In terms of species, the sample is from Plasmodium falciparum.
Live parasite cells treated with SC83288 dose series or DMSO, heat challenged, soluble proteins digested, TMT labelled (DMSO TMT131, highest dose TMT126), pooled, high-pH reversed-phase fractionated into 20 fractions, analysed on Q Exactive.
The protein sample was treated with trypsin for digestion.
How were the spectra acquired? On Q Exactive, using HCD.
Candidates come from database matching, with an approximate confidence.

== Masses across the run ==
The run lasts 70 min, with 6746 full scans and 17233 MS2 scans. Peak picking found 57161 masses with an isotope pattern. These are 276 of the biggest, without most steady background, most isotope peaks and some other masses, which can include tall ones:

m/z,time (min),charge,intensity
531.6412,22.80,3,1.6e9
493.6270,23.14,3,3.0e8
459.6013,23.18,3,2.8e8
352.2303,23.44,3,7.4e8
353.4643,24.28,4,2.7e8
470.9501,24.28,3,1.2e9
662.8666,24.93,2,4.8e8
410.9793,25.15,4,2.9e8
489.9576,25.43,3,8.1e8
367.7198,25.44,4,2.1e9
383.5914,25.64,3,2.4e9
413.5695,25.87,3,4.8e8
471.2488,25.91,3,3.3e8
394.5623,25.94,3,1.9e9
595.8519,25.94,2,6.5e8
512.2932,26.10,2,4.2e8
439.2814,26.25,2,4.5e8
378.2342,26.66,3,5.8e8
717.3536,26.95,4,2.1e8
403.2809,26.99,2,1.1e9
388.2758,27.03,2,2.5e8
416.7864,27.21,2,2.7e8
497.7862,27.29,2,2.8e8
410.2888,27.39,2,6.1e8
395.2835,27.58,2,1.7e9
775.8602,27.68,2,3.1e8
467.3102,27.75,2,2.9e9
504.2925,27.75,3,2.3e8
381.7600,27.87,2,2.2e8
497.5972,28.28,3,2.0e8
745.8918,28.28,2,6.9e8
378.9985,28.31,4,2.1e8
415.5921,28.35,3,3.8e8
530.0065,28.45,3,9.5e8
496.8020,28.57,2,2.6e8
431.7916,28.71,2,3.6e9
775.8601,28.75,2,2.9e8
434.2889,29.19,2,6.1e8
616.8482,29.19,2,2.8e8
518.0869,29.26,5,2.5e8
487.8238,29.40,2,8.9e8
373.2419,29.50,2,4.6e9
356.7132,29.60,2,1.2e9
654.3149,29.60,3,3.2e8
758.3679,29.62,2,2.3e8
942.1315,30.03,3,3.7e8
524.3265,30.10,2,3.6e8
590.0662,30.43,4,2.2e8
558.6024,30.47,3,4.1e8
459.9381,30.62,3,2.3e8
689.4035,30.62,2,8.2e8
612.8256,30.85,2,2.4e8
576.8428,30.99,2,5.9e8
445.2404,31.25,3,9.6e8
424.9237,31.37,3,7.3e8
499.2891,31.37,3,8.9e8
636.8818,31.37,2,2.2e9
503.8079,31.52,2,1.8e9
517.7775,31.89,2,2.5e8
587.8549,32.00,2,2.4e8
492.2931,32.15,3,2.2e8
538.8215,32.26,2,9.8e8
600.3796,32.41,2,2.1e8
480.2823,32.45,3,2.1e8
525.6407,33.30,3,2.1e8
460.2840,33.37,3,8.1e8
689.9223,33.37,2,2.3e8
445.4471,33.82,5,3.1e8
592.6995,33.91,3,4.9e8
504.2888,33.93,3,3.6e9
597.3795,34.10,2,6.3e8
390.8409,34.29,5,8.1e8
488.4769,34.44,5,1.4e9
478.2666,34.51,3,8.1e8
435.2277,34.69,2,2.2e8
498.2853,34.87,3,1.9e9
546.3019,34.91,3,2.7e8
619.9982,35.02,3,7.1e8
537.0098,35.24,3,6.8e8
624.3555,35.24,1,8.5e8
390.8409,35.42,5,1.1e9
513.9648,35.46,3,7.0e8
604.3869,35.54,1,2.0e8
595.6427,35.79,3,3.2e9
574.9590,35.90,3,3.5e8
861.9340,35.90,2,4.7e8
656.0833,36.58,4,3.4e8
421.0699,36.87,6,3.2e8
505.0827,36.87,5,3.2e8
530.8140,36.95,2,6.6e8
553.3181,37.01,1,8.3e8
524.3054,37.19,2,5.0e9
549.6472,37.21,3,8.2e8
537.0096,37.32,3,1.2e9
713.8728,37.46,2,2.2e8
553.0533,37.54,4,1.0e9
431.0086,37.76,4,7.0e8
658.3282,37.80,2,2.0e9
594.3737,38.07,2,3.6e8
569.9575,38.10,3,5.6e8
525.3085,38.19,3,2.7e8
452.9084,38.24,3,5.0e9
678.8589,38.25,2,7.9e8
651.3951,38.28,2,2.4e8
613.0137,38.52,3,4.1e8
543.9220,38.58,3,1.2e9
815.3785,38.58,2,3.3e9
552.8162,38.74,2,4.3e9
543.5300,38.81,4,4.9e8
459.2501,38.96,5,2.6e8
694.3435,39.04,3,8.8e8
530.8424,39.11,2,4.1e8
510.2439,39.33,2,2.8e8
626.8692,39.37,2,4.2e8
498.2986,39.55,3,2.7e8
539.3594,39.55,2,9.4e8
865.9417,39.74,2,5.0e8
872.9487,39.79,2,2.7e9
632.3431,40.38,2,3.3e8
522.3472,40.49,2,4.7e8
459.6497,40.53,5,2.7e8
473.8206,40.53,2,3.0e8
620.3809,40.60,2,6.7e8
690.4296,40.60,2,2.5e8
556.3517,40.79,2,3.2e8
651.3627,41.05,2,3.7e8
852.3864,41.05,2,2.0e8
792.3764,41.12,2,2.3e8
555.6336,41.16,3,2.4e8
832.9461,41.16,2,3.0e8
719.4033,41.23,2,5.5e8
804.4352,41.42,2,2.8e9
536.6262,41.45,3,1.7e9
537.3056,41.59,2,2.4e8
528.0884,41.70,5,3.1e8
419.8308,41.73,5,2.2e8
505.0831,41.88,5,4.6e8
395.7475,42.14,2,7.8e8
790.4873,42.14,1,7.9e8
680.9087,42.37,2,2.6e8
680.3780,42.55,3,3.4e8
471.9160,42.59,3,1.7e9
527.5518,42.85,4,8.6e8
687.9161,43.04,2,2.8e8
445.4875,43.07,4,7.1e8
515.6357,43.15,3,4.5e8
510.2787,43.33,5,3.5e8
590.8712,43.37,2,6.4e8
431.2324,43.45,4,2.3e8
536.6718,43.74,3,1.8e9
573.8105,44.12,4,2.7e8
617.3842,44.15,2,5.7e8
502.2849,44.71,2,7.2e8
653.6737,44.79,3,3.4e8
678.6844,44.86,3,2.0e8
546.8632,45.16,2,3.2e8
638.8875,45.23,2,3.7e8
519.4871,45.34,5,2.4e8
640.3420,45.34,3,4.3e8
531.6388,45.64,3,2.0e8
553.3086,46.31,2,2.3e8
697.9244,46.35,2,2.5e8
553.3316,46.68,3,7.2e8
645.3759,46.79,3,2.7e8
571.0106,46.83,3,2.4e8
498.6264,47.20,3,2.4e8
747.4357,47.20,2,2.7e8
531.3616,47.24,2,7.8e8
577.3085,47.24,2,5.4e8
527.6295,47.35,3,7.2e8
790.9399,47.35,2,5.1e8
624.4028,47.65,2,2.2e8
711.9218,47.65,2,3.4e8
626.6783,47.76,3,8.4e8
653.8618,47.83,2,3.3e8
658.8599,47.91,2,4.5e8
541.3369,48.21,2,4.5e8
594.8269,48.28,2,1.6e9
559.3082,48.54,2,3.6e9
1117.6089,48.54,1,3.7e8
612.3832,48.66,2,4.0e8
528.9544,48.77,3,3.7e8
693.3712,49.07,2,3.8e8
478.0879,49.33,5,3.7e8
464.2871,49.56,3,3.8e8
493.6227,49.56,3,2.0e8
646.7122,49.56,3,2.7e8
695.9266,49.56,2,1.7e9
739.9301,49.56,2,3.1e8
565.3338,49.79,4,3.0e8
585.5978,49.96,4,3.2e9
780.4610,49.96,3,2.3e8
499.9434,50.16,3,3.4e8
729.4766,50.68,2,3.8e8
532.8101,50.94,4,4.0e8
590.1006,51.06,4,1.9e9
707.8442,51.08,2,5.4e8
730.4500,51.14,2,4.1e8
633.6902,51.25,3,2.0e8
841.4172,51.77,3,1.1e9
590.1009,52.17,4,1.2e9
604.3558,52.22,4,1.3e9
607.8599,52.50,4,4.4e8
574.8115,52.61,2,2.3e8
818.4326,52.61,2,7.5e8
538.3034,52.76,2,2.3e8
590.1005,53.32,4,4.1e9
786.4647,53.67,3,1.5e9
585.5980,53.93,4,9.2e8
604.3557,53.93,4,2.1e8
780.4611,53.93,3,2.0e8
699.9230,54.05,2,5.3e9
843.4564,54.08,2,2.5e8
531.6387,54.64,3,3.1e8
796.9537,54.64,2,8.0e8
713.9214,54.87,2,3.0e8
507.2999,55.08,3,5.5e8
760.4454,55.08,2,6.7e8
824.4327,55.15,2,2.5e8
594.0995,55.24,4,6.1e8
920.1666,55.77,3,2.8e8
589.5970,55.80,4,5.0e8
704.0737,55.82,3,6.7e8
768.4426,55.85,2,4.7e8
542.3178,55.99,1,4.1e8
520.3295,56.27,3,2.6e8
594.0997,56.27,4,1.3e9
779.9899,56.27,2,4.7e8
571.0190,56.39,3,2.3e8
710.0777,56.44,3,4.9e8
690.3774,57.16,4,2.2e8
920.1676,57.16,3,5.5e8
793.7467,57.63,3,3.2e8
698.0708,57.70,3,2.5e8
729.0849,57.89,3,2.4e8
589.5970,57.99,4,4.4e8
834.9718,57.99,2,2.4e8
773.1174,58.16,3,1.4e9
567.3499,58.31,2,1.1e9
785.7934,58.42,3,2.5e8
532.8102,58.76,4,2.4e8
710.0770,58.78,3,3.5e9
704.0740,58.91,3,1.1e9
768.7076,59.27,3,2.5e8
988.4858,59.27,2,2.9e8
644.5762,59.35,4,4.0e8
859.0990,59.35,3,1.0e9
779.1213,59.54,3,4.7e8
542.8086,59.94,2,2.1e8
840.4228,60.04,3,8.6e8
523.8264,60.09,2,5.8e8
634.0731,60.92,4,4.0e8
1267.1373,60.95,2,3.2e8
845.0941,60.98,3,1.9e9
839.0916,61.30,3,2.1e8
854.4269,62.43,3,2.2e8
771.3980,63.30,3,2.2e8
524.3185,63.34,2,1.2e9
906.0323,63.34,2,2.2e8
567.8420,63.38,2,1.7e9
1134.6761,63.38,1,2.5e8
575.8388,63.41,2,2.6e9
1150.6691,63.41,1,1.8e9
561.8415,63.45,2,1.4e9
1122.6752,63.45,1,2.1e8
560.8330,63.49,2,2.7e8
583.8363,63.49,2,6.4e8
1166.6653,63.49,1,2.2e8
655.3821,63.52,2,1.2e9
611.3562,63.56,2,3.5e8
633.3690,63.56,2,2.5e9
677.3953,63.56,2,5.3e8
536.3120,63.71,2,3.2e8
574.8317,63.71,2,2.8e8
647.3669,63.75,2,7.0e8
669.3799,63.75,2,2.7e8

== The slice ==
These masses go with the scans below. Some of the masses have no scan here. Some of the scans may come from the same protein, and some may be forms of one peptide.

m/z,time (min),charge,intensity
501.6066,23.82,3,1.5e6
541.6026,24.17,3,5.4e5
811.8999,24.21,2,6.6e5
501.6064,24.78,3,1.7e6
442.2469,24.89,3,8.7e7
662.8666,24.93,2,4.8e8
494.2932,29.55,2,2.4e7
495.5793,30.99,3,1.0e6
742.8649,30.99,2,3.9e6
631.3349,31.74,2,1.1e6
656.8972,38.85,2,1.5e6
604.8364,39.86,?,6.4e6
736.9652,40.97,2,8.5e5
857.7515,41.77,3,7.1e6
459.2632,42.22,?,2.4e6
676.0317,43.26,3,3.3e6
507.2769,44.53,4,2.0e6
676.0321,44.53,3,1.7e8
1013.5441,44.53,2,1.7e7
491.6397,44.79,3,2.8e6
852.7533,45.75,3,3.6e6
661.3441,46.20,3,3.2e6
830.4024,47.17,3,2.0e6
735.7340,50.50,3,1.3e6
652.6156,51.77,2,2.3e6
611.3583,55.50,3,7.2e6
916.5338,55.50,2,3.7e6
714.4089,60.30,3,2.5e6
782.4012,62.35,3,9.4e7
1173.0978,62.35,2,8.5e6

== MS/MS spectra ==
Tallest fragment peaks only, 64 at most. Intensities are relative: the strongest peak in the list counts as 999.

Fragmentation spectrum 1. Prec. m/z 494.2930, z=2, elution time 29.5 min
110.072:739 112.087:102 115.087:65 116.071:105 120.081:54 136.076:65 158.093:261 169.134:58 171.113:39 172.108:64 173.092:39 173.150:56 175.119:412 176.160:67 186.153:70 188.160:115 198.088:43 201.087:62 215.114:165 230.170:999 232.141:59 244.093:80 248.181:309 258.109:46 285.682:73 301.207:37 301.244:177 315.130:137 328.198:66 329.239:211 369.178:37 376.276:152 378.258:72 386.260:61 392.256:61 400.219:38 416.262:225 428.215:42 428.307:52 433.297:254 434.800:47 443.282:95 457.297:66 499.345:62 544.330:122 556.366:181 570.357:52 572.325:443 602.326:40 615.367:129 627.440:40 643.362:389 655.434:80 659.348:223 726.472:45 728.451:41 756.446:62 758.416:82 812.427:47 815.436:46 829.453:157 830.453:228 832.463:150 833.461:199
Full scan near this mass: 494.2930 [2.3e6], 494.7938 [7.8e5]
Peaks accounted for:
175.119: y1 +R
232.141: y2 +G
416.262: y4 +AL
602.326: y6 +GE
659.348: y7 +G
329.239: b1 +(tmt)-V
386.260: b2 +G
443.282: b3 +G
572.325: b4 +E
643.362: b5 +A
756.446: b6 +L
158.093: y1-NH3
215.114: y2-NH3
328.198: y3-NH3
301.244: a1
544.330: a4
615.367: a5
728.451: a6
244.093: int(GGE)
258.109: int(GEA)
315.130: int(GGEA)
112.087: Imm-R-NH3
230.170: cleaved tag
Sequence: (tmt)-VGGEALGR
ID confidence: 99%
From: Hemoglobin subunit beta (HBB, P02070, Bos taurus) (or a close relative), a common contaminant

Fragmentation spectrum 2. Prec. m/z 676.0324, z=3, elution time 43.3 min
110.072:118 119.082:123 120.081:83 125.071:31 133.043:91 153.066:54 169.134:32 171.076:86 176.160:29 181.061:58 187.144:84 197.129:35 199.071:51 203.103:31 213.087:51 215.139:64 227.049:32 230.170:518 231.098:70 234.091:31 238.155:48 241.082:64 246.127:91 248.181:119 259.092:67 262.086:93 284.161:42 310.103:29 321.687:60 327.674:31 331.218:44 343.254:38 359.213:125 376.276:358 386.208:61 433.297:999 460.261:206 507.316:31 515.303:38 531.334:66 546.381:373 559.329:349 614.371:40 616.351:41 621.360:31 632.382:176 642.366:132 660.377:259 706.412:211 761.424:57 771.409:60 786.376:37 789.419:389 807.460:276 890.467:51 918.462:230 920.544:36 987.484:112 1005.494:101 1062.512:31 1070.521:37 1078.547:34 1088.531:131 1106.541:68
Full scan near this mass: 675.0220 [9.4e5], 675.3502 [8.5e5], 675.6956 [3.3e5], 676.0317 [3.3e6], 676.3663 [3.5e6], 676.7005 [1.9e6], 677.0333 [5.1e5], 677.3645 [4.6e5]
Peaks accounted for:
376.276: y1 +K(tmt)
433.297: y2 +G
546.381: y3 +L
706.412: y4 +C(cam)
807.460: y5 +T
920.544: y6 +I
359.213: b1 +(tmt)-E
460.261: b2 +T
559.329: b3 +V
660.377: b4 +T
789.419: b5 +E
918.462: b6 +E
1005.494: b7 +S
1106.541: b8 +T
642.366: b4-H2O
771.409: b5-H2O
987.484: b7-H2O
1088.531: b8-H2O
331.218: a1
531.334: a3
632.382: a4
761.424: a5
890.467: a6
1078.547: a8
187.144: int(TI-CO)
197.129: int(TI-H2O)
203.103: int(TE-CO)
213.087: int(TE-H2O)
215.139: int(TI)
231.098: int(TE)
234.091: int(TC(cam)-CO)
241.082: int(EE-H2O)
259.092: int(EE)
262.086: int(TC(cam))
133.043: Imm-C(cam)
230.170: cleaved tag
Sequence: (tmt)-ETVTEESTITC(cam)LGK(tmt)
ID confidence: 99%
From: Elongation factor 2 (Q9NDT2)

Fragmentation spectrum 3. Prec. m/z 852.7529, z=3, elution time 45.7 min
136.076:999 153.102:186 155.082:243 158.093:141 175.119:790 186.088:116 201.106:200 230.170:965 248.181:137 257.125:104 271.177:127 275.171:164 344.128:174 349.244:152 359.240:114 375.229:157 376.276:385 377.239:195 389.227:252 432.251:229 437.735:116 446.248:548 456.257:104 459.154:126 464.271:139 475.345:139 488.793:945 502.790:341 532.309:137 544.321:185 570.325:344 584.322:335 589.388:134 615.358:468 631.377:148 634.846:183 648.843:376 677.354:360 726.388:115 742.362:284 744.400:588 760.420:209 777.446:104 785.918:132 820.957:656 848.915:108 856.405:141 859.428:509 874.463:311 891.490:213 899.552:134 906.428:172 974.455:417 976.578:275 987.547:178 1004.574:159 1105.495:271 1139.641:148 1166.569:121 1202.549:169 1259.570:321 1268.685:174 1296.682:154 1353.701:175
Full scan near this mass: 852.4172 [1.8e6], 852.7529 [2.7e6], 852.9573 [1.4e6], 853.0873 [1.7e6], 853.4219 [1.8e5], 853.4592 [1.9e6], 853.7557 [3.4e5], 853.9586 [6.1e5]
Peaks accounted for:
175.119: y1 +R
359.240: y3 +AI
544.321: y5 +AN
615.358: y6 +A
744.400: y7 +E
859.428: y8 +D
974.455: y9 +D
1105.495: y10 +M
1202.549: y11 +P
1259.570: y12 +G
275.171: b2++ +(tmt)-YR
777.446: b4 +VE
389.227: b4++
891.490: b5 +N
446.248: b5++
1004.574: b6 +L
502.790: b6++
584.322: b7++ +Y
1296.682: b8 +E
648.843: b8++
1353.701: b9 +G
677.354: b9++
848.915: b12++ +PMD
906.428: b13++ +D
158.093: y1-NH3
271.177: y2-NH3
456.257: y4-NH3
726.388: y7-H2O
532.309: b2-NH3
631.377: b3-NH3
760.420: b4-NH3
874.463: b5-NH3
437.735: b5-NH3++
987.547: b6-NH3
976.578: a6
1268.685: a8
155.082: int(GP)
186.088: int(AN)
257.125: int(AAN)
344.128: int(PMD)
459.154: int(PMDD)
136.076: Imm-Y
230.170: cleaved tag
Sequence: (tmt)-YRVENLYEGPMDDEAANAIR at M+1
ID confidence: 99%
From: Elongation factor 2 (Q9NDT2)

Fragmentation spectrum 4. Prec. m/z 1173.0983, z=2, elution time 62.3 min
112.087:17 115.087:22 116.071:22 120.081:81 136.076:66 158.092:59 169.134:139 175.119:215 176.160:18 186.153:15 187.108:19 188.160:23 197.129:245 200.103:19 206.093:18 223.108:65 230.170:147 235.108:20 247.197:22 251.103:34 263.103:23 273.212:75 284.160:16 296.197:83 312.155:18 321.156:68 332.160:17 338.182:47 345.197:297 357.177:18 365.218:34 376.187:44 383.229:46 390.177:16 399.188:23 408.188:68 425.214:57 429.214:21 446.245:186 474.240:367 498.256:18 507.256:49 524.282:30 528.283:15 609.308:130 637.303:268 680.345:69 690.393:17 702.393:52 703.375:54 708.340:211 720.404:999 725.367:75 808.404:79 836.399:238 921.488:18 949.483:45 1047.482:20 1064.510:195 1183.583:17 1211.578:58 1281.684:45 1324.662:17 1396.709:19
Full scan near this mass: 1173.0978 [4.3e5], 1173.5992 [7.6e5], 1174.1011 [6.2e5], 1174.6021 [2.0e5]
Peaks accounted for:
175.119: y1 +R
338.182: y2 +Y
425.214: y3 +S
524.282: y4 +V
720.404: y6 +PV
1281.684: y11
1396.709: y12 +D
345.197: b1 +(tmt)-D
474.240: b2 +E
637.303: b3 +Y
708.340: b4 +A
836.399: b5 +Q
949.483: b6 +I
1064.510: b7 +D
1211.578: b8 +F
1324.662: b9 +I
158.092: y1-NH3
321.156: y2-NH3
408.188: y3-NH3
507.256: y4-NH3
702.393: y6-H2O
703.375: y6-NH3
1047.482: b7-NH3
446.245: a2
609.308: a3
680.345: a4
808.404: a5
921.488: a6
1183.583: a8
169.134: int(PV-CO)
187.108: int(VS)
197.129: int(PV)
200.103: int(AQ)
223.108: int(SY-CO)
235.108: int(YA)
251.103: int(SY)
263.103: int(DF)
296.197: int(PVV)
312.155: int(DPV)
357.177: int(QID)
376.187: int(IDF)
383.229: int(PVVS)
399.188: int(VSDP)
112.087: Imm-R-NH3
120.081: Imm-F
136.076: Imm-Y
230.170: cleaved tag
Sequence: (tmt)-DEYAQIDFIVSDPVVSYR
ID confidence: 99%
From: Elongation factor 2 (Q9NDT2)

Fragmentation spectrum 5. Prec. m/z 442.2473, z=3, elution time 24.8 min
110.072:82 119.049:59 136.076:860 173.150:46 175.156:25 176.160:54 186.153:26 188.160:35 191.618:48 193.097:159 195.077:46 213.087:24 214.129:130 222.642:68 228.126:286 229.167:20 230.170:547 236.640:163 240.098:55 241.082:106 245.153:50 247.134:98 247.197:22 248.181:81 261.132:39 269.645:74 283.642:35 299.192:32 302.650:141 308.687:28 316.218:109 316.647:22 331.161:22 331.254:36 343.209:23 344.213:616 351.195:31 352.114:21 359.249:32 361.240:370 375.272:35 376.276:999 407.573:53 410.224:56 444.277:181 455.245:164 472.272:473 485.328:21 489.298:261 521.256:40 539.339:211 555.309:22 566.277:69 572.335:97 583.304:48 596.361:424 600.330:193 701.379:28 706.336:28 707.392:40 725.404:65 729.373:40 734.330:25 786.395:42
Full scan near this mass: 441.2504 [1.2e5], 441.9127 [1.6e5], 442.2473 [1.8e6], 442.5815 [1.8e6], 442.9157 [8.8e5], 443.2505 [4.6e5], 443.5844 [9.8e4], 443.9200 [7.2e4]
Peaks accounted for:
376.276: y1 +K(tmt)
539.339: y2 +Y
596.361: y3 +G
725.404: y4 +E
344.213: b1 +(tmt)-N
472.272: b2 +Q
600.330: b3 +Q
729.373: b4 +E
786.395: b5 +G
359.249: y1-NH3
707.392: y4-H2O
455.245: b2-NH3
583.304: b3-NH3
316.218: a1
444.277: a2
572.335: a3
701.379: a4
136.076: Imm-Y
230.170: cleaved tag
Sequence: (tmt)-NQQEGYK(tmt)
ID confidence: 99%
From: Elongation factor 2 (Q9NDT2)

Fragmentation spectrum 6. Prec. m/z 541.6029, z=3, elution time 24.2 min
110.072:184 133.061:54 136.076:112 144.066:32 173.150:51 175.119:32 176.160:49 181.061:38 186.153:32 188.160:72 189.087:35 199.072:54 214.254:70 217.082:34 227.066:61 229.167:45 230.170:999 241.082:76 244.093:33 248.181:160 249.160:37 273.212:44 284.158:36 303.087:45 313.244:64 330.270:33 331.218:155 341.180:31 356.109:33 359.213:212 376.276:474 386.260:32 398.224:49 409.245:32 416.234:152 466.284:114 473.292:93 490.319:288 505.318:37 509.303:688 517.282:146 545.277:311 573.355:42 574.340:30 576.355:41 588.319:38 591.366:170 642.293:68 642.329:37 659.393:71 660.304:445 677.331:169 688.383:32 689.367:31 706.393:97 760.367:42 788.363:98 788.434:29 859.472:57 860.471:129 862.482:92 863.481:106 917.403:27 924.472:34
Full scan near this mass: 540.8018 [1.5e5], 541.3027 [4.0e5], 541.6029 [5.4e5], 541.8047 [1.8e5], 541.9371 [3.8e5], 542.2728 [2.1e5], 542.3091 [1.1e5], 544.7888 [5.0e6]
Peaks accounted for:
376.276: y1 +K(tmt)
490.319: y2 +N
591.366: y3 +T
706.393: y4 +D
359.213: b1 +(tmt)-E
416.234: b2 +G
545.277: b3 +E
660.304: b4 +D
788.363: b5 +Q
917.403: b6 +E
473.292: y2-NH3
573.355: y3-H2O
574.340: y3-NH3
688.383: y4-H2O
689.367: y4-NH3
398.224: b2-H2O
642.293: b4-H2O
331.218: a1
517.282: a3
760.367: a5
189.087: int(DT-CO)
199.072: int(DT-H2O)
217.082: int(DT)
244.093: int(DQ)
230.170: cleaved tag
Sequence: (tmt)-EGEDQEDTNK(tmt)
ID confidence: 99%
From: HECT-type E3 ubiquitin transferase (PF3D7_0704600, C0H4K6)

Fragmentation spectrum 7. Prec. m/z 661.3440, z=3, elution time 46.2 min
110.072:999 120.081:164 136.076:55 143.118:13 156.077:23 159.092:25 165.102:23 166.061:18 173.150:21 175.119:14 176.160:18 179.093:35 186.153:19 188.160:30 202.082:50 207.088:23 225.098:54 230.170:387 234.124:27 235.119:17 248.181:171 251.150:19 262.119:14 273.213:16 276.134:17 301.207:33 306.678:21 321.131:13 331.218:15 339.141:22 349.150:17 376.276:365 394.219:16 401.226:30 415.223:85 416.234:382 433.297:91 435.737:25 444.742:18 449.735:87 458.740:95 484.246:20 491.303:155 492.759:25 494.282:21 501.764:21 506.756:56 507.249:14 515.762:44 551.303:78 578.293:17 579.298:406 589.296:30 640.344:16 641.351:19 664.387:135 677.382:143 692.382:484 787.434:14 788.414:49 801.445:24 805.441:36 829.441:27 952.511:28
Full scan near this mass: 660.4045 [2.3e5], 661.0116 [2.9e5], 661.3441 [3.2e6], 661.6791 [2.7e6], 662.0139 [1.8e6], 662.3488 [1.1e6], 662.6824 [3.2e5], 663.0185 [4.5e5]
Peaks accounted for:
376.276: y1 +K(tmt)
491.303: y2 +D
677.382: y3 +W
805.441: y4 +Q
952.511: y5 +F
301.207: b1 +(tmt)-A
416.234: b2 +N(deam)
579.298: b3 +Y
692.382: b4 +L
829.441: b5 +H
415.223: b5++
458.740: b6++ +S
515.762: b7++ +N
589.296: b8++ +F
787.434: y4-H2O
788.414: y4-NH3
394.219: y4-H2O++
449.735: b6-H2O++
506.756: b7-H2O++
507.249: b7-NH3++
273.213: a1
551.303: a3
664.387: a4
801.445: a5
202.082: int(SN)
207.088: int(HS-H2O)
225.098: int(HS)
234.124: int(NF-CO)
251.150: int(LH)
262.119: int(NF)
276.134: int(FQ)
321.131: int(HSN-H2O)
339.141: int(HSN)
349.150: int(SNF)
110.072: Imm-H
120.081: Imm-F
136.076: Imm-Y
159.092: Imm-W
230.170: cleaved tag
Sequence: (tmt)-AN(deam)YLHSNFQWDK(tmt)
ID confidence: 99%
From: Elongation factor 2 (Q9NDT2)

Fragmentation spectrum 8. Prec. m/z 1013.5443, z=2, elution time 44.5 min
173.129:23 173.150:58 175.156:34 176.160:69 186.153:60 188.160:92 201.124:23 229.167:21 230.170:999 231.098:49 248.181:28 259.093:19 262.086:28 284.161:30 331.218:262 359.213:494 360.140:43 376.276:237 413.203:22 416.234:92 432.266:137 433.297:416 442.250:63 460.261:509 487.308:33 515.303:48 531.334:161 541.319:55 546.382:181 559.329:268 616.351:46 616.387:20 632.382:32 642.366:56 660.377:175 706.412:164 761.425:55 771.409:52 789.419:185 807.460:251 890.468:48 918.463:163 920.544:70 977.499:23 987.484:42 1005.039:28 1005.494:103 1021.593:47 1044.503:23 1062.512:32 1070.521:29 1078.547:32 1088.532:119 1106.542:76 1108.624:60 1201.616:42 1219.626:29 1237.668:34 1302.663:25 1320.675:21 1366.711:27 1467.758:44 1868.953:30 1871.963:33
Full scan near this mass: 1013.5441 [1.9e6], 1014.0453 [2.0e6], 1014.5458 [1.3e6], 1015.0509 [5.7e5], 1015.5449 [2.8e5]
Same neutral mass as scan 2, in a different charge state. The peaks in common include scan 2's b7, b8, y1, y2, y3, y4, y5 and y6.
Peaks accounted for:
376.276: y1 +K(tmt)
433.297: y2 +G
546.382: y3 +L
706.412: y4 +C(cam)
807.460: y5 +T
920.544: y6 +I
1021.593: y7 +T
1108.624: y8 +S
1237.668: y9 +E
1366.711: y10 +E
1467.758: y11 +T
359.213: b1 +(tmt)-E
460.261: b2 +T
559.329: b3 +V
660.377: b4 +T
789.419: b5 +E
918.463: b6 +E
1005.494: b7 +S
1106.542: b8 +T
1219.626: b9 +I
1320.675: b10 +T
442.250: b2-H2O
541.319: b3-H2O
642.366: b4-H2O
771.409: b5-H2O
987.484: b7-H2O
1088.532: b8-H2O
1201.616: b9-H2O
1302.663: b10-H2O
331.218: a1
432.266: a2
531.334: a3
632.382: a4
761.425: a5
890.468: a6
977.499: a7
1078.547: a8
1005.039: precursor-NH3++
173.129: int(TV-CO)
201.124: int(TV)
231.098: int(TE)
259.093: int(EE)
262.086: int(TC(cam))
360.140: int(TEE)
230.170: cleaved tag
Sequence: (tmt)-ETVTEESTITC(cam)LGK(tmt)
ID confidence: 99%
From: Elongation factor 2 (Q9NDT2)

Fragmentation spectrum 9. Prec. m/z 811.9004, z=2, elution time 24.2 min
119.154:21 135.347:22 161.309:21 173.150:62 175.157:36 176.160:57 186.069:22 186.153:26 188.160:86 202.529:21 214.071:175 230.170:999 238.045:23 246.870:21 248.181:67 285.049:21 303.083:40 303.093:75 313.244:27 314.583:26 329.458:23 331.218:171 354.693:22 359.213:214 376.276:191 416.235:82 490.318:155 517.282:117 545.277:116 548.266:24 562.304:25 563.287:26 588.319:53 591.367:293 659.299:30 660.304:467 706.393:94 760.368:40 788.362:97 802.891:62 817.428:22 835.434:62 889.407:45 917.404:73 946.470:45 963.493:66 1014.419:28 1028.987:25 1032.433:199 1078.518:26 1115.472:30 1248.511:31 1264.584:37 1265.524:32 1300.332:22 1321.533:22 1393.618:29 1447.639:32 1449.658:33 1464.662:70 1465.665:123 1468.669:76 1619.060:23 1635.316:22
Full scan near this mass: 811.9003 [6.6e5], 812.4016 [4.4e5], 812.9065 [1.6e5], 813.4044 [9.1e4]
The same neutral mass as scan 6, at another charge and at about the same time. Recurring here: that scan's b3, b4, b5, b6, y1, y2, y3 and y4.
Peaks accounted for:
376.276: y1 +K(tmt)
490.318: y2 +N
591.367: y3 +T
706.393: y4 +D
835.434: y5 +E
963.493: y6 +Q
1078.518: y7 +D
1264.584: y9 +GE
359.213: b1 +(tmt)-E
416.235: b2 +G
545.277: b3 +E
660.304: b4 +D
788.362: b5 +Q
917.404: b6 +E
1032.433: b7 +D
817.428: y5-H2O
946.470: y6-NH3
1014.419: b7-H2O
1115.472: b8-H2O
331.218: a1
517.282: a3
760.368: a5
889.407: a6
802.891: precursor-H2O++
230.170: cleaved tag
Sequence: (tmt)-EGEDQEDTNK(tmt)
ID confidence: 99%
From: HECT-type E3 ubiquitin transferase (PF3D7_0704600, C0H4K6)

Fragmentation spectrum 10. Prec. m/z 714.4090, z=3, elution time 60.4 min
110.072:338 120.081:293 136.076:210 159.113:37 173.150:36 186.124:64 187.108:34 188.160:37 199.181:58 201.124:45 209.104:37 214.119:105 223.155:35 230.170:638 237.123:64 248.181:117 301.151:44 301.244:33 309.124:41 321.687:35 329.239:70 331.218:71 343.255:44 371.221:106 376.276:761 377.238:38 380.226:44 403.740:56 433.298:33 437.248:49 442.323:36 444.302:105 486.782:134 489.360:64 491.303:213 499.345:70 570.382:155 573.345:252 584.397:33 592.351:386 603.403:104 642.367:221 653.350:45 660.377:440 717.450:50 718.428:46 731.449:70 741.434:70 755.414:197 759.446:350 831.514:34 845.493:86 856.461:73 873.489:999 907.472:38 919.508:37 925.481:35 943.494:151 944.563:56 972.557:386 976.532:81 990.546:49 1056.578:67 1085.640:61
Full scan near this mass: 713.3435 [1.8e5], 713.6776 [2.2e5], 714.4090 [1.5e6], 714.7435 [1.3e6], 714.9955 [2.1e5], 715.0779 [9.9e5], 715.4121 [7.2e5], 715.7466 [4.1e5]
Peaks accounted for:
376.276: y1 +K(tmt)
491.303: y2 +D
592.351: y3 +T
755.414: y4 +Y
856.461: y5 +T
943.494: y6 +S
1056.578: y7 +I
331.218: b1 +(tmt)-T
444.302: b2 +I
573.345: b3 +E
660.377: b4 +S
759.446: b5 +V
873.489: b6 +N
972.557: b7 +V
1085.640: b8 +I
925.481: y6-H2O
642.367: b4-H2O
731.449: a5
845.493: a6
944.563: a7
159.113: int(SV-CO)
186.124: int(VN-CO)
187.108: int(SV)
201.124: int(IS)
214.119: int(VN)
301.151: int(SVN)
136.076: Imm-Y
230.170: cleaved tag
Sequence: (tmt)-TIESVNVIISTYTDK(tmt)
ID confidence: 99%
From: Elongation factor 2 (Q9NDT2)

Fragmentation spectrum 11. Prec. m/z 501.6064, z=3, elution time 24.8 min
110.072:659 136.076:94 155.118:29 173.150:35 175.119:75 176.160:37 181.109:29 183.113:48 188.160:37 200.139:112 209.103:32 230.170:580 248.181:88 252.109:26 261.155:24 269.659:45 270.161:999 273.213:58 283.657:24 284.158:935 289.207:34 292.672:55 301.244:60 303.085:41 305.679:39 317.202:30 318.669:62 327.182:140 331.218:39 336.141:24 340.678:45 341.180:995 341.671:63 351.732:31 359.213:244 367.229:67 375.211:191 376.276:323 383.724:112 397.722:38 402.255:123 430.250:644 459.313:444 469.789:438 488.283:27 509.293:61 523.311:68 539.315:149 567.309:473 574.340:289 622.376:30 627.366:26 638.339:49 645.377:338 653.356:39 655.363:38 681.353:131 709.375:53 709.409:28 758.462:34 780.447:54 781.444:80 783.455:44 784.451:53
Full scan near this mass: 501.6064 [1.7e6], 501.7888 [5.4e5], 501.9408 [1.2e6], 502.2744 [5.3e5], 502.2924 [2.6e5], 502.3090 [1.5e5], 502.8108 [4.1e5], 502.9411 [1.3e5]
Peaks accounted for:
376.276: y1 +K(tmt)
523.311: y2 +M(ox)
638.339: y3 +D
709.375: y4 +A
359.213: b1 +(tmt)-E
430.250: b2 +A
567.309: b3 +H
284.158: b3++
681.353: b4 +N
341.180: b4++
397.722: b5++ +I
459.313: y2-CH4SO
574.340: y3-CH4SO
645.377: y4-CH4SO
758.462: y5-CH4SO
331.218: a1
402.255: a2
539.315: a3
653.356: a4
181.109: int(AH-CO)
209.103: int(AH)
252.109: int(HN)
110.072: Imm-H
230.170: cleaved tag
Sequence: (tmt)-EAHNIADM(ox)K(tmt)
ID confidence: 99%
From: Elongation factor 2 (Q9NDT2)

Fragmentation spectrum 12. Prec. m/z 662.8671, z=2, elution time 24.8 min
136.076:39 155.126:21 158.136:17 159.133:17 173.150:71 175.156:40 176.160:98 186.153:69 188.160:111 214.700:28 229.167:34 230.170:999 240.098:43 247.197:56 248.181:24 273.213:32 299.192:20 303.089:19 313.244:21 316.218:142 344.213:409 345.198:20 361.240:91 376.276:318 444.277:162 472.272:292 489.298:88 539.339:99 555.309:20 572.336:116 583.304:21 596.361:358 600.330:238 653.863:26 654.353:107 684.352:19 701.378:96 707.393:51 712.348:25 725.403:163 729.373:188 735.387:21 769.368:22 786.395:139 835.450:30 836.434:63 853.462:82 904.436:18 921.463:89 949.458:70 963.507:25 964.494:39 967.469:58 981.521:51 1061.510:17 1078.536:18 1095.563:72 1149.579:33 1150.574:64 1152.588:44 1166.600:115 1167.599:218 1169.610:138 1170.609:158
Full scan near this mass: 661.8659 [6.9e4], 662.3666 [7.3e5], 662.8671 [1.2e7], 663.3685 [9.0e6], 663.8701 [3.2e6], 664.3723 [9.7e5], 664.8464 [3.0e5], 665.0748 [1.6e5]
Same neutral mass as scan 5, at another charge and at about the same time. Shared peaks include scan 5's b2, b3, b4, b5, y1, y2, y3 and y4.
Peaks accounted for:
376.276: y1 +K(tmt)
539.339: y2 +Y
596.361: y3 +G
725.403: y4 +E
853.462: y5 +Q
981.521: y6 +Q
344.213: b1 +(tmt)-N
472.272: b2 +Q
600.330: b3 +Q
729.373: b4 +E
786.395: b5 +G
949.458: b6 +Y
707.393: y4-H2O
835.450: y5-H2O
836.434: y5-NH3
963.507: y6-H2O
964.494: y6-NH3
583.304: b3-NH3
712.348: b4-NH3
769.368: b5-NH3
316.218: a1
444.277: a2
572.336: a3
701.378: a4
921.463: a6
653.863: precursor-H2O++
654.353: precursor-NH3++
136.076: Imm-Y
230.170: cleaved tag
Sequence: (tmt)-NQQEGYK(tmt)
ID confidence: 99%
From: Elongation factor 2 (Q9NDT2)

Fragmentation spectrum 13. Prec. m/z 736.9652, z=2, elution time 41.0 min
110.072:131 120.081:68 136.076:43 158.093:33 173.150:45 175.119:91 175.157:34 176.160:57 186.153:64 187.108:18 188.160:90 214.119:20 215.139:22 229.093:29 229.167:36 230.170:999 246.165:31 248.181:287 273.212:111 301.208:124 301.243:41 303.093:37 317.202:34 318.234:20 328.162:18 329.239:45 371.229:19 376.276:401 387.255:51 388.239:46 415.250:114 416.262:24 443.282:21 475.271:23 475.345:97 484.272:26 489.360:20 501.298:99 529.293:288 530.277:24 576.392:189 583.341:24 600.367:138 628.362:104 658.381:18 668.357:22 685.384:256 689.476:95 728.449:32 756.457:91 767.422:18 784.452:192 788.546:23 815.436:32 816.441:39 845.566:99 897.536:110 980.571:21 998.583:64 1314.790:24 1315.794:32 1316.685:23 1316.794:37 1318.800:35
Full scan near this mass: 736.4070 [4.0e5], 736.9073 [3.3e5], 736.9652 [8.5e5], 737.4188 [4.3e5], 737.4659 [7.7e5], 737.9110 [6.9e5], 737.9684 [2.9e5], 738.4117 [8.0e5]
Peaks accounted for:
376.276: y1 +K(tmt)
475.345: y2 +V
576.392: y3 +T
689.476: y4 +I
788.546: y5 +V
845.566: y6 +G
301.208: b1 +(tmt)-A
415.250: b2 +N
529.293: b3 +N
628.362: b4 +V
685.384: b5 +G
784.452: b6 +V
897.536: b7 +I
998.583: b8 +T
668.357: b5-NH3
767.422: b6-NH3
980.571: b8-H2O
273.212: a1
387.255: a2
501.298: a3
600.367: a4
756.457: a6
728.449: precursor-NH3++
214.119: int(NV)
215.139: int(IT)
229.093: int(NN)
328.162: int(NNV)
371.229: int(GVIT)
230.170: cleaved tag
Sequence: (tmt)-ANNVGVITVK(tmt)
ID confidence: 99%
From: tryptophan--tRNA ligase (PF3D7_1336900, Q8IDW3)

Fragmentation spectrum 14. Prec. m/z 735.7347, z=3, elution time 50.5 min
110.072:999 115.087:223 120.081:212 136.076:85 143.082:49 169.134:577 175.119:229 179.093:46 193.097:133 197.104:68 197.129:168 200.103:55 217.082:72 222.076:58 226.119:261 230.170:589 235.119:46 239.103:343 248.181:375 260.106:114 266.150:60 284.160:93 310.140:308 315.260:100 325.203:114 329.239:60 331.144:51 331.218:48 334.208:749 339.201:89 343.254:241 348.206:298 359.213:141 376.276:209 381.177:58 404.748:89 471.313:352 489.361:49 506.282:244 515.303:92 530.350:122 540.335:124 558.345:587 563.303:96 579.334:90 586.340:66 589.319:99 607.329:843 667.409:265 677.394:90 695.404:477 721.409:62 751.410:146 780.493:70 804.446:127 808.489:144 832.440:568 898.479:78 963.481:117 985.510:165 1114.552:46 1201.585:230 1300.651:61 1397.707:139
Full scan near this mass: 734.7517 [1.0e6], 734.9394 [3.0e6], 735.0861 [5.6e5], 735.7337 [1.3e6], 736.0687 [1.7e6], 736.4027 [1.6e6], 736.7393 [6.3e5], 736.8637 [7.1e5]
Peaks accounted for:
175.119: y1 +R
751.410: y7
898.479: y8 +F
985.510: y9 +S
1114.552: y10 +E
1201.585: y11 +S
1300.651: y12 +V
1397.707: y13 +P
343.254: b1 +(tmt)-I
471.313: b2 +Q
558.345: b3 +S
695.404: b4 +H
348.206: b4++
808.489: b5 +L
404.748: b5++
540.335: b3-H2O
677.394: b4-H2O
339.201: b4-H2O++
315.260: a1
530.350: a3
667.409: a4
780.493: a5
266.150: int(PVS-H2O)
284.160: int(PVS)
110.072: Imm-H
120.081: Imm-F
230.170: cleaved tag
Sequence: (tmt)-IQSHLPVSESFGFTSALR
ID confidence: 99%
From: Elongation factor 2 (Q9NDT2)

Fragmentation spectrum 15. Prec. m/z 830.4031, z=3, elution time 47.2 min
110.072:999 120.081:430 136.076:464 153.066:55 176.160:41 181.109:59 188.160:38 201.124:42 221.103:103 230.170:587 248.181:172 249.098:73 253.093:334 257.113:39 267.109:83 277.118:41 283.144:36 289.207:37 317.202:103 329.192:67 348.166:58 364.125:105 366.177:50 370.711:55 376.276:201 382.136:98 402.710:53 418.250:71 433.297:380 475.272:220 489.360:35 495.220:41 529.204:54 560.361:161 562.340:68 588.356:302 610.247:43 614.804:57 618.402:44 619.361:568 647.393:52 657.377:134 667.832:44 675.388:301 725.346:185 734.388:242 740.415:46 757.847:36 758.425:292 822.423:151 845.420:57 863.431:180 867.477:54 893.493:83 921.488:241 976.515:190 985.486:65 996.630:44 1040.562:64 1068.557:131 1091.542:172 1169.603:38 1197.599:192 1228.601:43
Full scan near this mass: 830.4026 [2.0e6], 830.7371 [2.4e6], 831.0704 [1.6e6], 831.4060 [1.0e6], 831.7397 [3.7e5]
Peaks accounted for:
376.276: y1 +K(tmt)
433.297: y2 +G
562.340: y3 +E
619.361: y4 +G
734.388: y5 +D
863.431: y6 +E
976.515: y7 +L
1091.542: y8 +D
1228.601: y9 +H
614.804: y9++
317.202: b1 +(tmt)-S
418.250: b2 +T
475.272: b3 +G
588.356: b4 +I
675.388: b5 +S
822.423: b6 +M(ox)
985.486: b7 +Y
845.420: y6-H2O
657.377: b5-H2O
758.425: b6-CH4SO
921.488: b7-CH4SO
1068.557: b8-CH4SO
1197.599: b9-CH4SO
289.207: a1
560.361: a4
647.393: a5
201.124: int(IS)
249.098: int(EH-H2O)
253.093: int(HD)
267.109: int(EH)
277.118: int(FE)
364.125: int(EHD-H2O)
366.177: int(HDL)
382.136: int(EHD)
495.220: int(EHDL)
529.204: int(FEHD)
110.072: Imm-H
120.081: Imm-F
136.076: Imm-Y
230.170: cleaved tag
Sequence: (tmt)-STGISM(ox)YFEHDLEDGEGK(tmt)
ID confidence: 99%
From: Elongation factor 2 (Q9NDT2)

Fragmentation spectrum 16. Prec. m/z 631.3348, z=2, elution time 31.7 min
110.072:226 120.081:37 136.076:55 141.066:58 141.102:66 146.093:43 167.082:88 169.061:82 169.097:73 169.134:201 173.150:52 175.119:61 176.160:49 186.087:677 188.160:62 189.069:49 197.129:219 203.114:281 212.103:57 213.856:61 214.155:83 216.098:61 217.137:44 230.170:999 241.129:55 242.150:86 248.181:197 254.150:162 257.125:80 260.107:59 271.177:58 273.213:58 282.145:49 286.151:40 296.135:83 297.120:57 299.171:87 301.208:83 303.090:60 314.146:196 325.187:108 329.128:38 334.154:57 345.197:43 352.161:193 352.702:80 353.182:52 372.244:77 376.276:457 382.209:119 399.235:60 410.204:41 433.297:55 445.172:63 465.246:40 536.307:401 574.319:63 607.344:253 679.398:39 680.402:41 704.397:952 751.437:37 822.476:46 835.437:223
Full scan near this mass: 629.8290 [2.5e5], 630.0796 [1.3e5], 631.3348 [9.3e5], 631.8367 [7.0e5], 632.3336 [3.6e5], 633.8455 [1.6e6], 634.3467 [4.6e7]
Peaks accounted for:
376.276: y1 +K(tmt)
536.307: y2 +C(cam)
607.344: y3 +A
704.397: y4 +P
835.437: y5 +M
186.087: b3 +GAG
314.146: b4 +Q
296.135: b4-H2O
297.120: b4-NH3
410.204: b5-NH3
286.151: a4
257.125: int(AGQ)
299.171: int(GQI)
329.128: int(PAC(cam))
230.170: cleaved tag
Sequence: GAGQIMPAC(cam)K(tmt)
ID confidence: 99%
From: Elongation factor 2 (Q9NDT2)

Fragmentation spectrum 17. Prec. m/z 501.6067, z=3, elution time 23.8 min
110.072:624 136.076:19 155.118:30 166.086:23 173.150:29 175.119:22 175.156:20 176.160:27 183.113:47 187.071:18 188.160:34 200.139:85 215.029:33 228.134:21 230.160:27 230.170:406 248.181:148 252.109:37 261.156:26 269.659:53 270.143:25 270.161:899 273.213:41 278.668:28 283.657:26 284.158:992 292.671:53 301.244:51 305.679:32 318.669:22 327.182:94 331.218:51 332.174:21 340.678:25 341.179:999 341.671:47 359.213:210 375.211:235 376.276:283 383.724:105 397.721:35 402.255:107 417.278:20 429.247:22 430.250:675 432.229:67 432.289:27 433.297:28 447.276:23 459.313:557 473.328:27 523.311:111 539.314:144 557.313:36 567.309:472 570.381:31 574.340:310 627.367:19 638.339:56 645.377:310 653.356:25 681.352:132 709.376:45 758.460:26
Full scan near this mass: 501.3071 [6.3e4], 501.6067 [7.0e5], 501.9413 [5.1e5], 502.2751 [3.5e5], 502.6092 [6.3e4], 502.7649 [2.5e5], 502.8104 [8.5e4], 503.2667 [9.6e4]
Same precursor as scan 11. Shared peaks include scan 11's b3++, b4, b4++, b5++, y1, y2, y3 and y4.
Peaks accounted for:
376.276: y1 +K(tmt)
523.311: y2 +M(ox)
638.339: y3 +D
709.376: y4 +A
359.213: b1 +(tmt)-E
430.250: b2 +A
567.309: b3 +H
284.158: b3++
681.352: b4 +N
341.179: b4++
397.721: b5++ +I
459.313: y2-CH4SO
574.340: y3-CH4SO
645.377: y4-CH4SO
758.460: y5-CH4SO
332.174: b4-H2O++
331.218: a1
402.255: a2
539.314: a3
653.356: a4
187.071: int(AD)
200.139: int(NI-CO)
228.134: int(NI)
252.109: int(HN)
110.072: Imm-H
230.170: cleaved tag
Sequence: (tmt)-EAHNIADM(ox)K(tmt)
ID confidence: 99%
From: Elongation factor 2 (Q9NDT2)

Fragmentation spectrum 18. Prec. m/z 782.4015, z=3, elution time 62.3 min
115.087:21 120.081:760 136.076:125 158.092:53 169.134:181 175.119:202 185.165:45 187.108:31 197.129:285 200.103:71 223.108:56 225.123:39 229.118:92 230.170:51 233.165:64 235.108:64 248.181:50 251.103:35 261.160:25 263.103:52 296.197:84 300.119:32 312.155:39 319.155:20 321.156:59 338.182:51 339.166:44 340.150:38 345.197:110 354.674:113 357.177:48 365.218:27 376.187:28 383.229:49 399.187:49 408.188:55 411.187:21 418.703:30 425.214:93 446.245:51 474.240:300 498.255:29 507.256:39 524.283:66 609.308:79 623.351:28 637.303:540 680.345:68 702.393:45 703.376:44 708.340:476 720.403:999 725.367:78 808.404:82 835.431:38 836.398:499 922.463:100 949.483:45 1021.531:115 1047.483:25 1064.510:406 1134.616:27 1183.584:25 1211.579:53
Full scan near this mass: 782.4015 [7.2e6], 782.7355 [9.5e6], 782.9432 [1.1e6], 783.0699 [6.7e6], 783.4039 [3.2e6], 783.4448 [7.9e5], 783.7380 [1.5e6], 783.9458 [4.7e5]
The same neutral mass as scan 4, in a different charge state and at about the same time. The peaks in common include that scan's b6, b7, b8, y1, y2, y3, y4 and y6.
Peaks accounted for:
175.119: y1 +R
338.182: y2 +Y
425.214: y3 +S
524.283: y4 +V
623.351: y5 +V
720.403: y6 +P
835.431: y7 +D
922.463: y8 +S
1021.531: y9 +V
1134.616: y10 +I
345.197: b1 +(tmt)-D
474.240: b2 +E
637.303: b3 +Y
708.340: b4 +A
836.398: b5 +Q
949.483: b6 +I
1064.510: b7 +D
1211.579: b8 +F
158.092: y1-NH3
321.156: y2-NH3
408.188: y3-NH3
507.256: y4-NH3
702.393: y6-H2O
703.376: y6-NH3
1047.483: b7-NH3
446.245: a2
609.308: a3
680.345: a4
808.404: a5
1183.584: a8
169.134: int(PV-CO)
187.108: int(VS)
197.129: int(PV)
200.103: int(AQ)
223.108: int(SY-CO)
229.118: int(ID)
233.165: int(FI-CO)
235.108: int(YA)
251.103: int(SY)
261.160: int(FI)
263.103: int(DF)
296.197: int(PVV)
300.119: int(SDP)
312.155: int(DPV)
357.177: int(QID)
376.187: int(IDF)
383.229: int(PVVS)
399.187: int(VSDP)
120.081: Imm-F
136.076: Imm-Y
230.170: cleaved tag
Sequence: (tmt)-DEYAQIDFIVSDPVVSYR
ID confidence: 99%
From: Elongation factor 2 (Q9NDT2)

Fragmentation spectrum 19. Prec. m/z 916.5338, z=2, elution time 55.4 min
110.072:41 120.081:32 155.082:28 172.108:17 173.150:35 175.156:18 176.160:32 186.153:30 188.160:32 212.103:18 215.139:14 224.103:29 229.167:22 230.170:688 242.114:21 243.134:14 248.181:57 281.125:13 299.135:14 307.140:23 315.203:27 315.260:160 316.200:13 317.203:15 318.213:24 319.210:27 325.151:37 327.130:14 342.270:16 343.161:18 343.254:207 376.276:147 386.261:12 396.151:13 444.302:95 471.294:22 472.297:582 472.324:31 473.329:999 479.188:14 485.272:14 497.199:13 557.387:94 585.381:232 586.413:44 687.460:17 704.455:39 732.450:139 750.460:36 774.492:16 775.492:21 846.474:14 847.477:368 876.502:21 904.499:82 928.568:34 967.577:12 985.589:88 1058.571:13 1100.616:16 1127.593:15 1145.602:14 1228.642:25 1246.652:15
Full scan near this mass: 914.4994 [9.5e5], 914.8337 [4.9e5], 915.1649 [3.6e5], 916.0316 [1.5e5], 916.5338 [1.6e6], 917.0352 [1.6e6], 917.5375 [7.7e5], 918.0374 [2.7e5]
Peaks accounted for:
376.276: y1 +K(tmt)
473.329: y2 +P
586.413: y3 +I
687.460: y4 +T
774.492: y5 +S
928.568: y7 +PG
985.589: y8 +G
1100.616: y9 +N(deam)
343.254: b1 +(tmt)-I
472.297: b2 +E
585.381: b3 +I
732.450: b4 +F
847.477: b5 +N(deam)
904.499: b6 +G
1058.571: b8 +PG
1145.602: b9 +S
1246.652: b10 +T
967.577: y8-H2O
1127.593: b9-H2O
1228.642: b10-H2O
315.260: a1
444.302: a2
557.387: a3
704.455: a4
876.502: a6
155.082: int(GP)
212.103: int(GPG)
215.139: int(TI)
224.103: int(PGS-H2O)
242.114: int(PGS)
243.134: int(EI)
299.135: int(GPGS)
327.130: int(N(deam)GPG)
343.161: int(PGST)
120.081: Imm-F
230.170: cleaved tag
Sequence: (tmt)-IEIFN(deam)GPGSTIPK(tmt)
ID confidence: 99%
From: Protein disulfide isomerase (PF3D7_0919400, Q8I2V9)

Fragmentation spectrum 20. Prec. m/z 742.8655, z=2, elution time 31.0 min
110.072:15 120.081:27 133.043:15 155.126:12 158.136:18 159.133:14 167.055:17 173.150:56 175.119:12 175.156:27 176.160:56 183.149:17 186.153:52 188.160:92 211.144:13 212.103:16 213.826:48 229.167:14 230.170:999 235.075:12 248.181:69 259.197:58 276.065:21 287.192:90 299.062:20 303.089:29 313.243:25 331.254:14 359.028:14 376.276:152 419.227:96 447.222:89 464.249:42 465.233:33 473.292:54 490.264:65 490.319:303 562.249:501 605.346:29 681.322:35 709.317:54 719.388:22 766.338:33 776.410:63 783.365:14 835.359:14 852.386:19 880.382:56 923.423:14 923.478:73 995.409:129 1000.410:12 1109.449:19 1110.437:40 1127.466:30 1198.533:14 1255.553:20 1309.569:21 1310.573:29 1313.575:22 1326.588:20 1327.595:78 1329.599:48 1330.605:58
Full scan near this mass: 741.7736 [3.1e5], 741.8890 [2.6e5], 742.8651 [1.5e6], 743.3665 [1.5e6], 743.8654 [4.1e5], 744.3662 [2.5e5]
Peaks accounted for:
376.276: y1 +K(tmt)
490.319: y2 +N
605.346: y3 +N(deam)
719.388: y4 +N
776.410: y5 +G
923.478: y6 +F
1198.533: y8 +C(cam)D
287.192: b1 +(tmt)-G
447.222: b2 +C(cam)
562.249: b3 +D
709.317: b4 +F
766.338: b5 +G
880.382: b6 +N
995.409: b7 +N(deam)
1109.449: b8 +N
473.292: y2-NH3
259.197: a1
419.227: a2
681.322: a4
852.386: a6
276.065: int(C(cam)D)
120.081: Imm-F
133.043: Imm-C(cam)
230.170: cleaved tag
Sequence: (tmt)-GC(cam)DFGNN(deam)NK(tmt)
ID confidence: 99%
From: Merozoite surface protein P41 (PF41, Q8I1Y0)

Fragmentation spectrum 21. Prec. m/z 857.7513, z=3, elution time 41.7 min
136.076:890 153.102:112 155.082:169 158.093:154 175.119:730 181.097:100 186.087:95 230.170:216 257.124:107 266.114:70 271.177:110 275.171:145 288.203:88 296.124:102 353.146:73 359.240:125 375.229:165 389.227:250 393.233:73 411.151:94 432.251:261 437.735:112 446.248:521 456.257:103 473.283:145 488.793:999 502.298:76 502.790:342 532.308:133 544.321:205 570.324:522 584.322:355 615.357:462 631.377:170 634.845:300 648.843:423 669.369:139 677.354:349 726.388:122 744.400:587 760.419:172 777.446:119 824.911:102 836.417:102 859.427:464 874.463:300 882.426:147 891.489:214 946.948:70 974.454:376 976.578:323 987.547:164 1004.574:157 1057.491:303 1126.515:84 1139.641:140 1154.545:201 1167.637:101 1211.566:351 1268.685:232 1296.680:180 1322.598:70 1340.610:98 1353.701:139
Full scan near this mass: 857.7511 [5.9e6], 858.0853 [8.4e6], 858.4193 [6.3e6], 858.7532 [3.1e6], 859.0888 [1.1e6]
Peaks accounted for:
175.119: y1 +R
288.203: y2 +I
359.240: y3 +A
473.283: y4 +N
544.321: y5 +A
615.357: y6 +A
744.400: y7 +E
859.427: y8 +D
974.454: y9 +D
393.233: b1 +(tmt)-Y
275.171: b2++ +R
777.446: b4 +VE
389.227: b4++
891.489: b5 +N
446.248: b5++
1004.574: b6 +L
502.790: b6++
1167.637: b7 +Y
584.322: b7++
1296.680: b8 +E
648.843: b8++
1353.701: b9 +G
677.354: b9++
158.093: y1-NH3
271.177: y2-NH3
456.257: y4-NH3
726.388: y7-H2O
1057.491: y10-CH4SO
1154.545: y11-CH4SO
1211.566: y12-CH4SO
1340.610: y13-CH4SO
532.308: b2-NH3
631.377: b3-NH3
760.419: b4-NH3
874.463: b5-NH3
437.735: b5-NH3++
987.547: b6-NH3
976.578: a6
1139.641: a7
1268.685: a8
836.417: precursor-CH4SO+++
155.082: int(GP)
186.087: int(AN)
257.124: int(AAN)
136.076: Imm-Y
230.170: cleaved tag
Sequence: (tmt)-YRVENLYEGPM(ox)DDEAANAIR
ID confidence: 99%
From: Elongation factor 2 (Q9NDT2)

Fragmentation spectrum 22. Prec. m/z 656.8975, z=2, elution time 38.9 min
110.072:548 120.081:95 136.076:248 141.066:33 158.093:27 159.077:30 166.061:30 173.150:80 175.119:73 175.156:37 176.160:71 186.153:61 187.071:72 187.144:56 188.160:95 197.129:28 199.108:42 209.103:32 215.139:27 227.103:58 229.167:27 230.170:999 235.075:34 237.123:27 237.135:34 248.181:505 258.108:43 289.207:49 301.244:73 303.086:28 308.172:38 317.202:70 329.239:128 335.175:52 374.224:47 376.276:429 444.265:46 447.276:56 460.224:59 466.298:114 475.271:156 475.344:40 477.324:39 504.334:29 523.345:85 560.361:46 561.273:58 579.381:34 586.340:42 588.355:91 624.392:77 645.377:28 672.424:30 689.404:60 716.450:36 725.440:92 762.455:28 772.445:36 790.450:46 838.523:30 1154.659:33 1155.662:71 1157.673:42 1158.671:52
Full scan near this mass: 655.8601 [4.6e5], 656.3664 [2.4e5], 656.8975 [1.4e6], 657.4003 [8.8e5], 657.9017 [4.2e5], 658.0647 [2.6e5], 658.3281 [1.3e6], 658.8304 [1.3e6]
Peaks accounted for:
376.276: y1 +K(tmt)
523.345: y2 +F
624.392: y3 +T
725.440: y4 +T
838.523: y5 +I
317.202: b1 +(tmt)-S
374.224: b2 +G
475.271: b3 +T
588.355: b4 +I
689.404: b5 +T
790.450: b6 +T
772.445: b6-H2O
289.207: a1
447.276: a3
560.361: a4
762.455: a6
120.081: Imm-F
230.170: cleaved tag
Sequence: (tmt)-SGTITTFK(tmt)
ID confidence: 99%
From: Elongation factor 2 (Q9NDT2)

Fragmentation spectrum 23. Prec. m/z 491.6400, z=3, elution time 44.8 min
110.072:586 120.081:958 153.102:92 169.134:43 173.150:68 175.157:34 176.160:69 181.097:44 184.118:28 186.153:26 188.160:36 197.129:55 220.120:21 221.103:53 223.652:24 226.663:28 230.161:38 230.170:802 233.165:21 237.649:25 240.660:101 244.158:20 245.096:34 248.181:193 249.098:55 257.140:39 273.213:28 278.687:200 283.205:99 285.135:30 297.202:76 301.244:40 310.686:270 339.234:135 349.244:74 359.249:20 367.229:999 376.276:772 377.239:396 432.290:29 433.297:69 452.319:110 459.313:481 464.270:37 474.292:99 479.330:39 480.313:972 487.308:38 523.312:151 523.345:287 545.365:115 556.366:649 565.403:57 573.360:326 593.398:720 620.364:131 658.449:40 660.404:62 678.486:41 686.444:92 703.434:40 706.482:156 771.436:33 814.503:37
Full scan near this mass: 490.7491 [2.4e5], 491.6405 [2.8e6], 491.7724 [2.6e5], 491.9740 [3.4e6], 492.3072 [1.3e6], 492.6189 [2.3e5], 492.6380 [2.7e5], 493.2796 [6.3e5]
Peaks accounted for:
376.276: y1 +K(tmt)
523.312: y2 +M(ox)
620.364: y3 +P
310.686: y3++
367.229: b1 +(tmt)-H
184.118: b1++
480.313: b2 +I
240.660: b2++
593.398: b3 +L
297.202: b3++
706.482: b4 +L
359.249: y1-NH3
459.313: y2-CH4SO
556.366: y3-CH4SO
278.687: y3-CH4SO++
703.434: y4-CH4SO
339.234: a1
452.319: a2
565.403: a3
678.486: a4
245.096: int(PM(ox))
110.072: Imm-H
120.081: Imm-F
230.170: cleaved tag
Sequence: (tmt)-HILLFPM(ox)K(tmt)
ID confidence: 99%
From: Protein disulfide isomerase (PF3D7_0919400, Q8I2V9)

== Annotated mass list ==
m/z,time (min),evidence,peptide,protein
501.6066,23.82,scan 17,(tmt)-EAHNIADM(ox)K(tmt),Elongation factor 2 (Q9NDT2)
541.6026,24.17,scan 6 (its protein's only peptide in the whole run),(tmt)-EGEDQEDTNK(tmt),HECT-type E3 ubiquitin transferase (C0H4K6) (rests on one peptide)
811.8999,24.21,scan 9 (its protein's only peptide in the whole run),(tmt)-EGEDQEDTNK(tmt),HECT-type E3 ubiquitin transferase (C0H4K6) (rests on one peptide)
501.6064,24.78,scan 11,(tmt)-EAHNIADM(ox)K(tmt),Elongation factor 2 (Q9NDT2)
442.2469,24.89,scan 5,(tmt)-NQQEGYK(tmt),Elongation factor 2 (Q9NDT2)
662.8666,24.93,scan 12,(tmt)-NQQEGYK(tmt),Elongation factor 2 (Q9NDT2)
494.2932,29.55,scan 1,(tmt)-VGGEALGR,"HBB of Bos taurus (or a close relative), a contaminant"
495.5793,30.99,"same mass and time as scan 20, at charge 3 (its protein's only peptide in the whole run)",(tmt)-GC(cam)DFGNN(deam)NK(tmt),PF41 (rests on one peptide)
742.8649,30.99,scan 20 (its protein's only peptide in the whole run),(tmt)-GC(cam)DFGNN(deam)NK(tmt),PF41 (rests on one peptide)
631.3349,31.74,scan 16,GAGQIMPAC(cam)K(tmt),Elongation factor 2 (Q9NDT2)
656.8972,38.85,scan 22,(tmt)-SGTITTFK(tmt),Elongation factor 2 (Q9NDT2)
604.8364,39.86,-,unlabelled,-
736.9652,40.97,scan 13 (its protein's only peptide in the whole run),(tmt)-ANNVGVITVK(tmt),tryptophan--tRNA ligase (Q8IDW3) (rests on one peptide)
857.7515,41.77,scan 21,(tmt)-YRVENLYEGPM(ox)DDEAANAIR,Elongation factor 2 (Q9NDT2)
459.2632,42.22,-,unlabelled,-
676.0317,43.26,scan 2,(tmt)-ETVTEESTITC(cam)LGK(tmt),Elongation factor 2 (Q9NDT2)
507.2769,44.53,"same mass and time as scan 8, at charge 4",(tmt)-ETVTEESTITC(cam)LGK(tmt),Elongation factor 2 (Q9NDT2)
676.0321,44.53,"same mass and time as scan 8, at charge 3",(tmt)-ETVTEESTITC(cam)LGK(tmt),Elongation factor 2 (Q9NDT2)
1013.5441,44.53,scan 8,(tmt)-ETVTEESTITC(cam)LGK(tmt),Elongation factor 2 (Q9NDT2)
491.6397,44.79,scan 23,(tmt)-HILLFPM(ox)K(tmt),Protein disulfide isomerase (Q8I2V9)
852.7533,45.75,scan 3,(tmt)-YRVENLYEGPMDDEAANAIR at M+1,Elongation factor 2 (Q9NDT2)
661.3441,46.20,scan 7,(tmt)-AN(deam)YLHSNFQWDK(tmt),Elongation factor 2 (Q9NDT2)
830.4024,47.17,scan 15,(tmt)-STGISM(ox)YFEHDLEDGEGK(tmt),Elongation factor 2 (Q9NDT2)
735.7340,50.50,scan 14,(tmt)-IQSHLPVSESFGFTSALR,Elongation factor 2 (Q9NDT2)
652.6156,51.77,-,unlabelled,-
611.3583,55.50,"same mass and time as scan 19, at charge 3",(tmt)-IEIFN(deam)GPGSTIPK(tmt),Protein disulfide isomerase (Q8I2V9)
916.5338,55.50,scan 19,(tmt)-IEIFN(deam)GPGSTIPK(tmt),Protein disulfide isomerase (Q8I2V9)
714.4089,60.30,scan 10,(tmt)-TIESVNVIISTYTDK(tmt),Elongation factor 2 (Q9NDT2)
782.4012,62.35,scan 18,(tmt)-DEYAQIDFIVSDPVVSYR,Elongation factor 2 (Q9NDT2)
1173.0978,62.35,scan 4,(tmt)-DEYAQIDFIVSDPVVSYR,Elongation factor 2 (Q9NDT2)

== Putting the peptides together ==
- Scans 2, 3, 4, 5, 7, 8, 10, 11, 12, 14, 15, 16, 17, 18, 21 and 22: 11 peptides of Elongation factor 2 (Q9NDT2). These scans cover residues 43-60, 146-160, 225-231, 312-331, 427-443, 508-539, 577-588, 662-671 and 729-746 of its 753 residues.
- Scans 19 and 23: 2 peptides of Protein disulfide isomerase (PF3D7_0919400, Q8I2V9). These scans cover residues 219-231 and 489-496 of its 515 residues.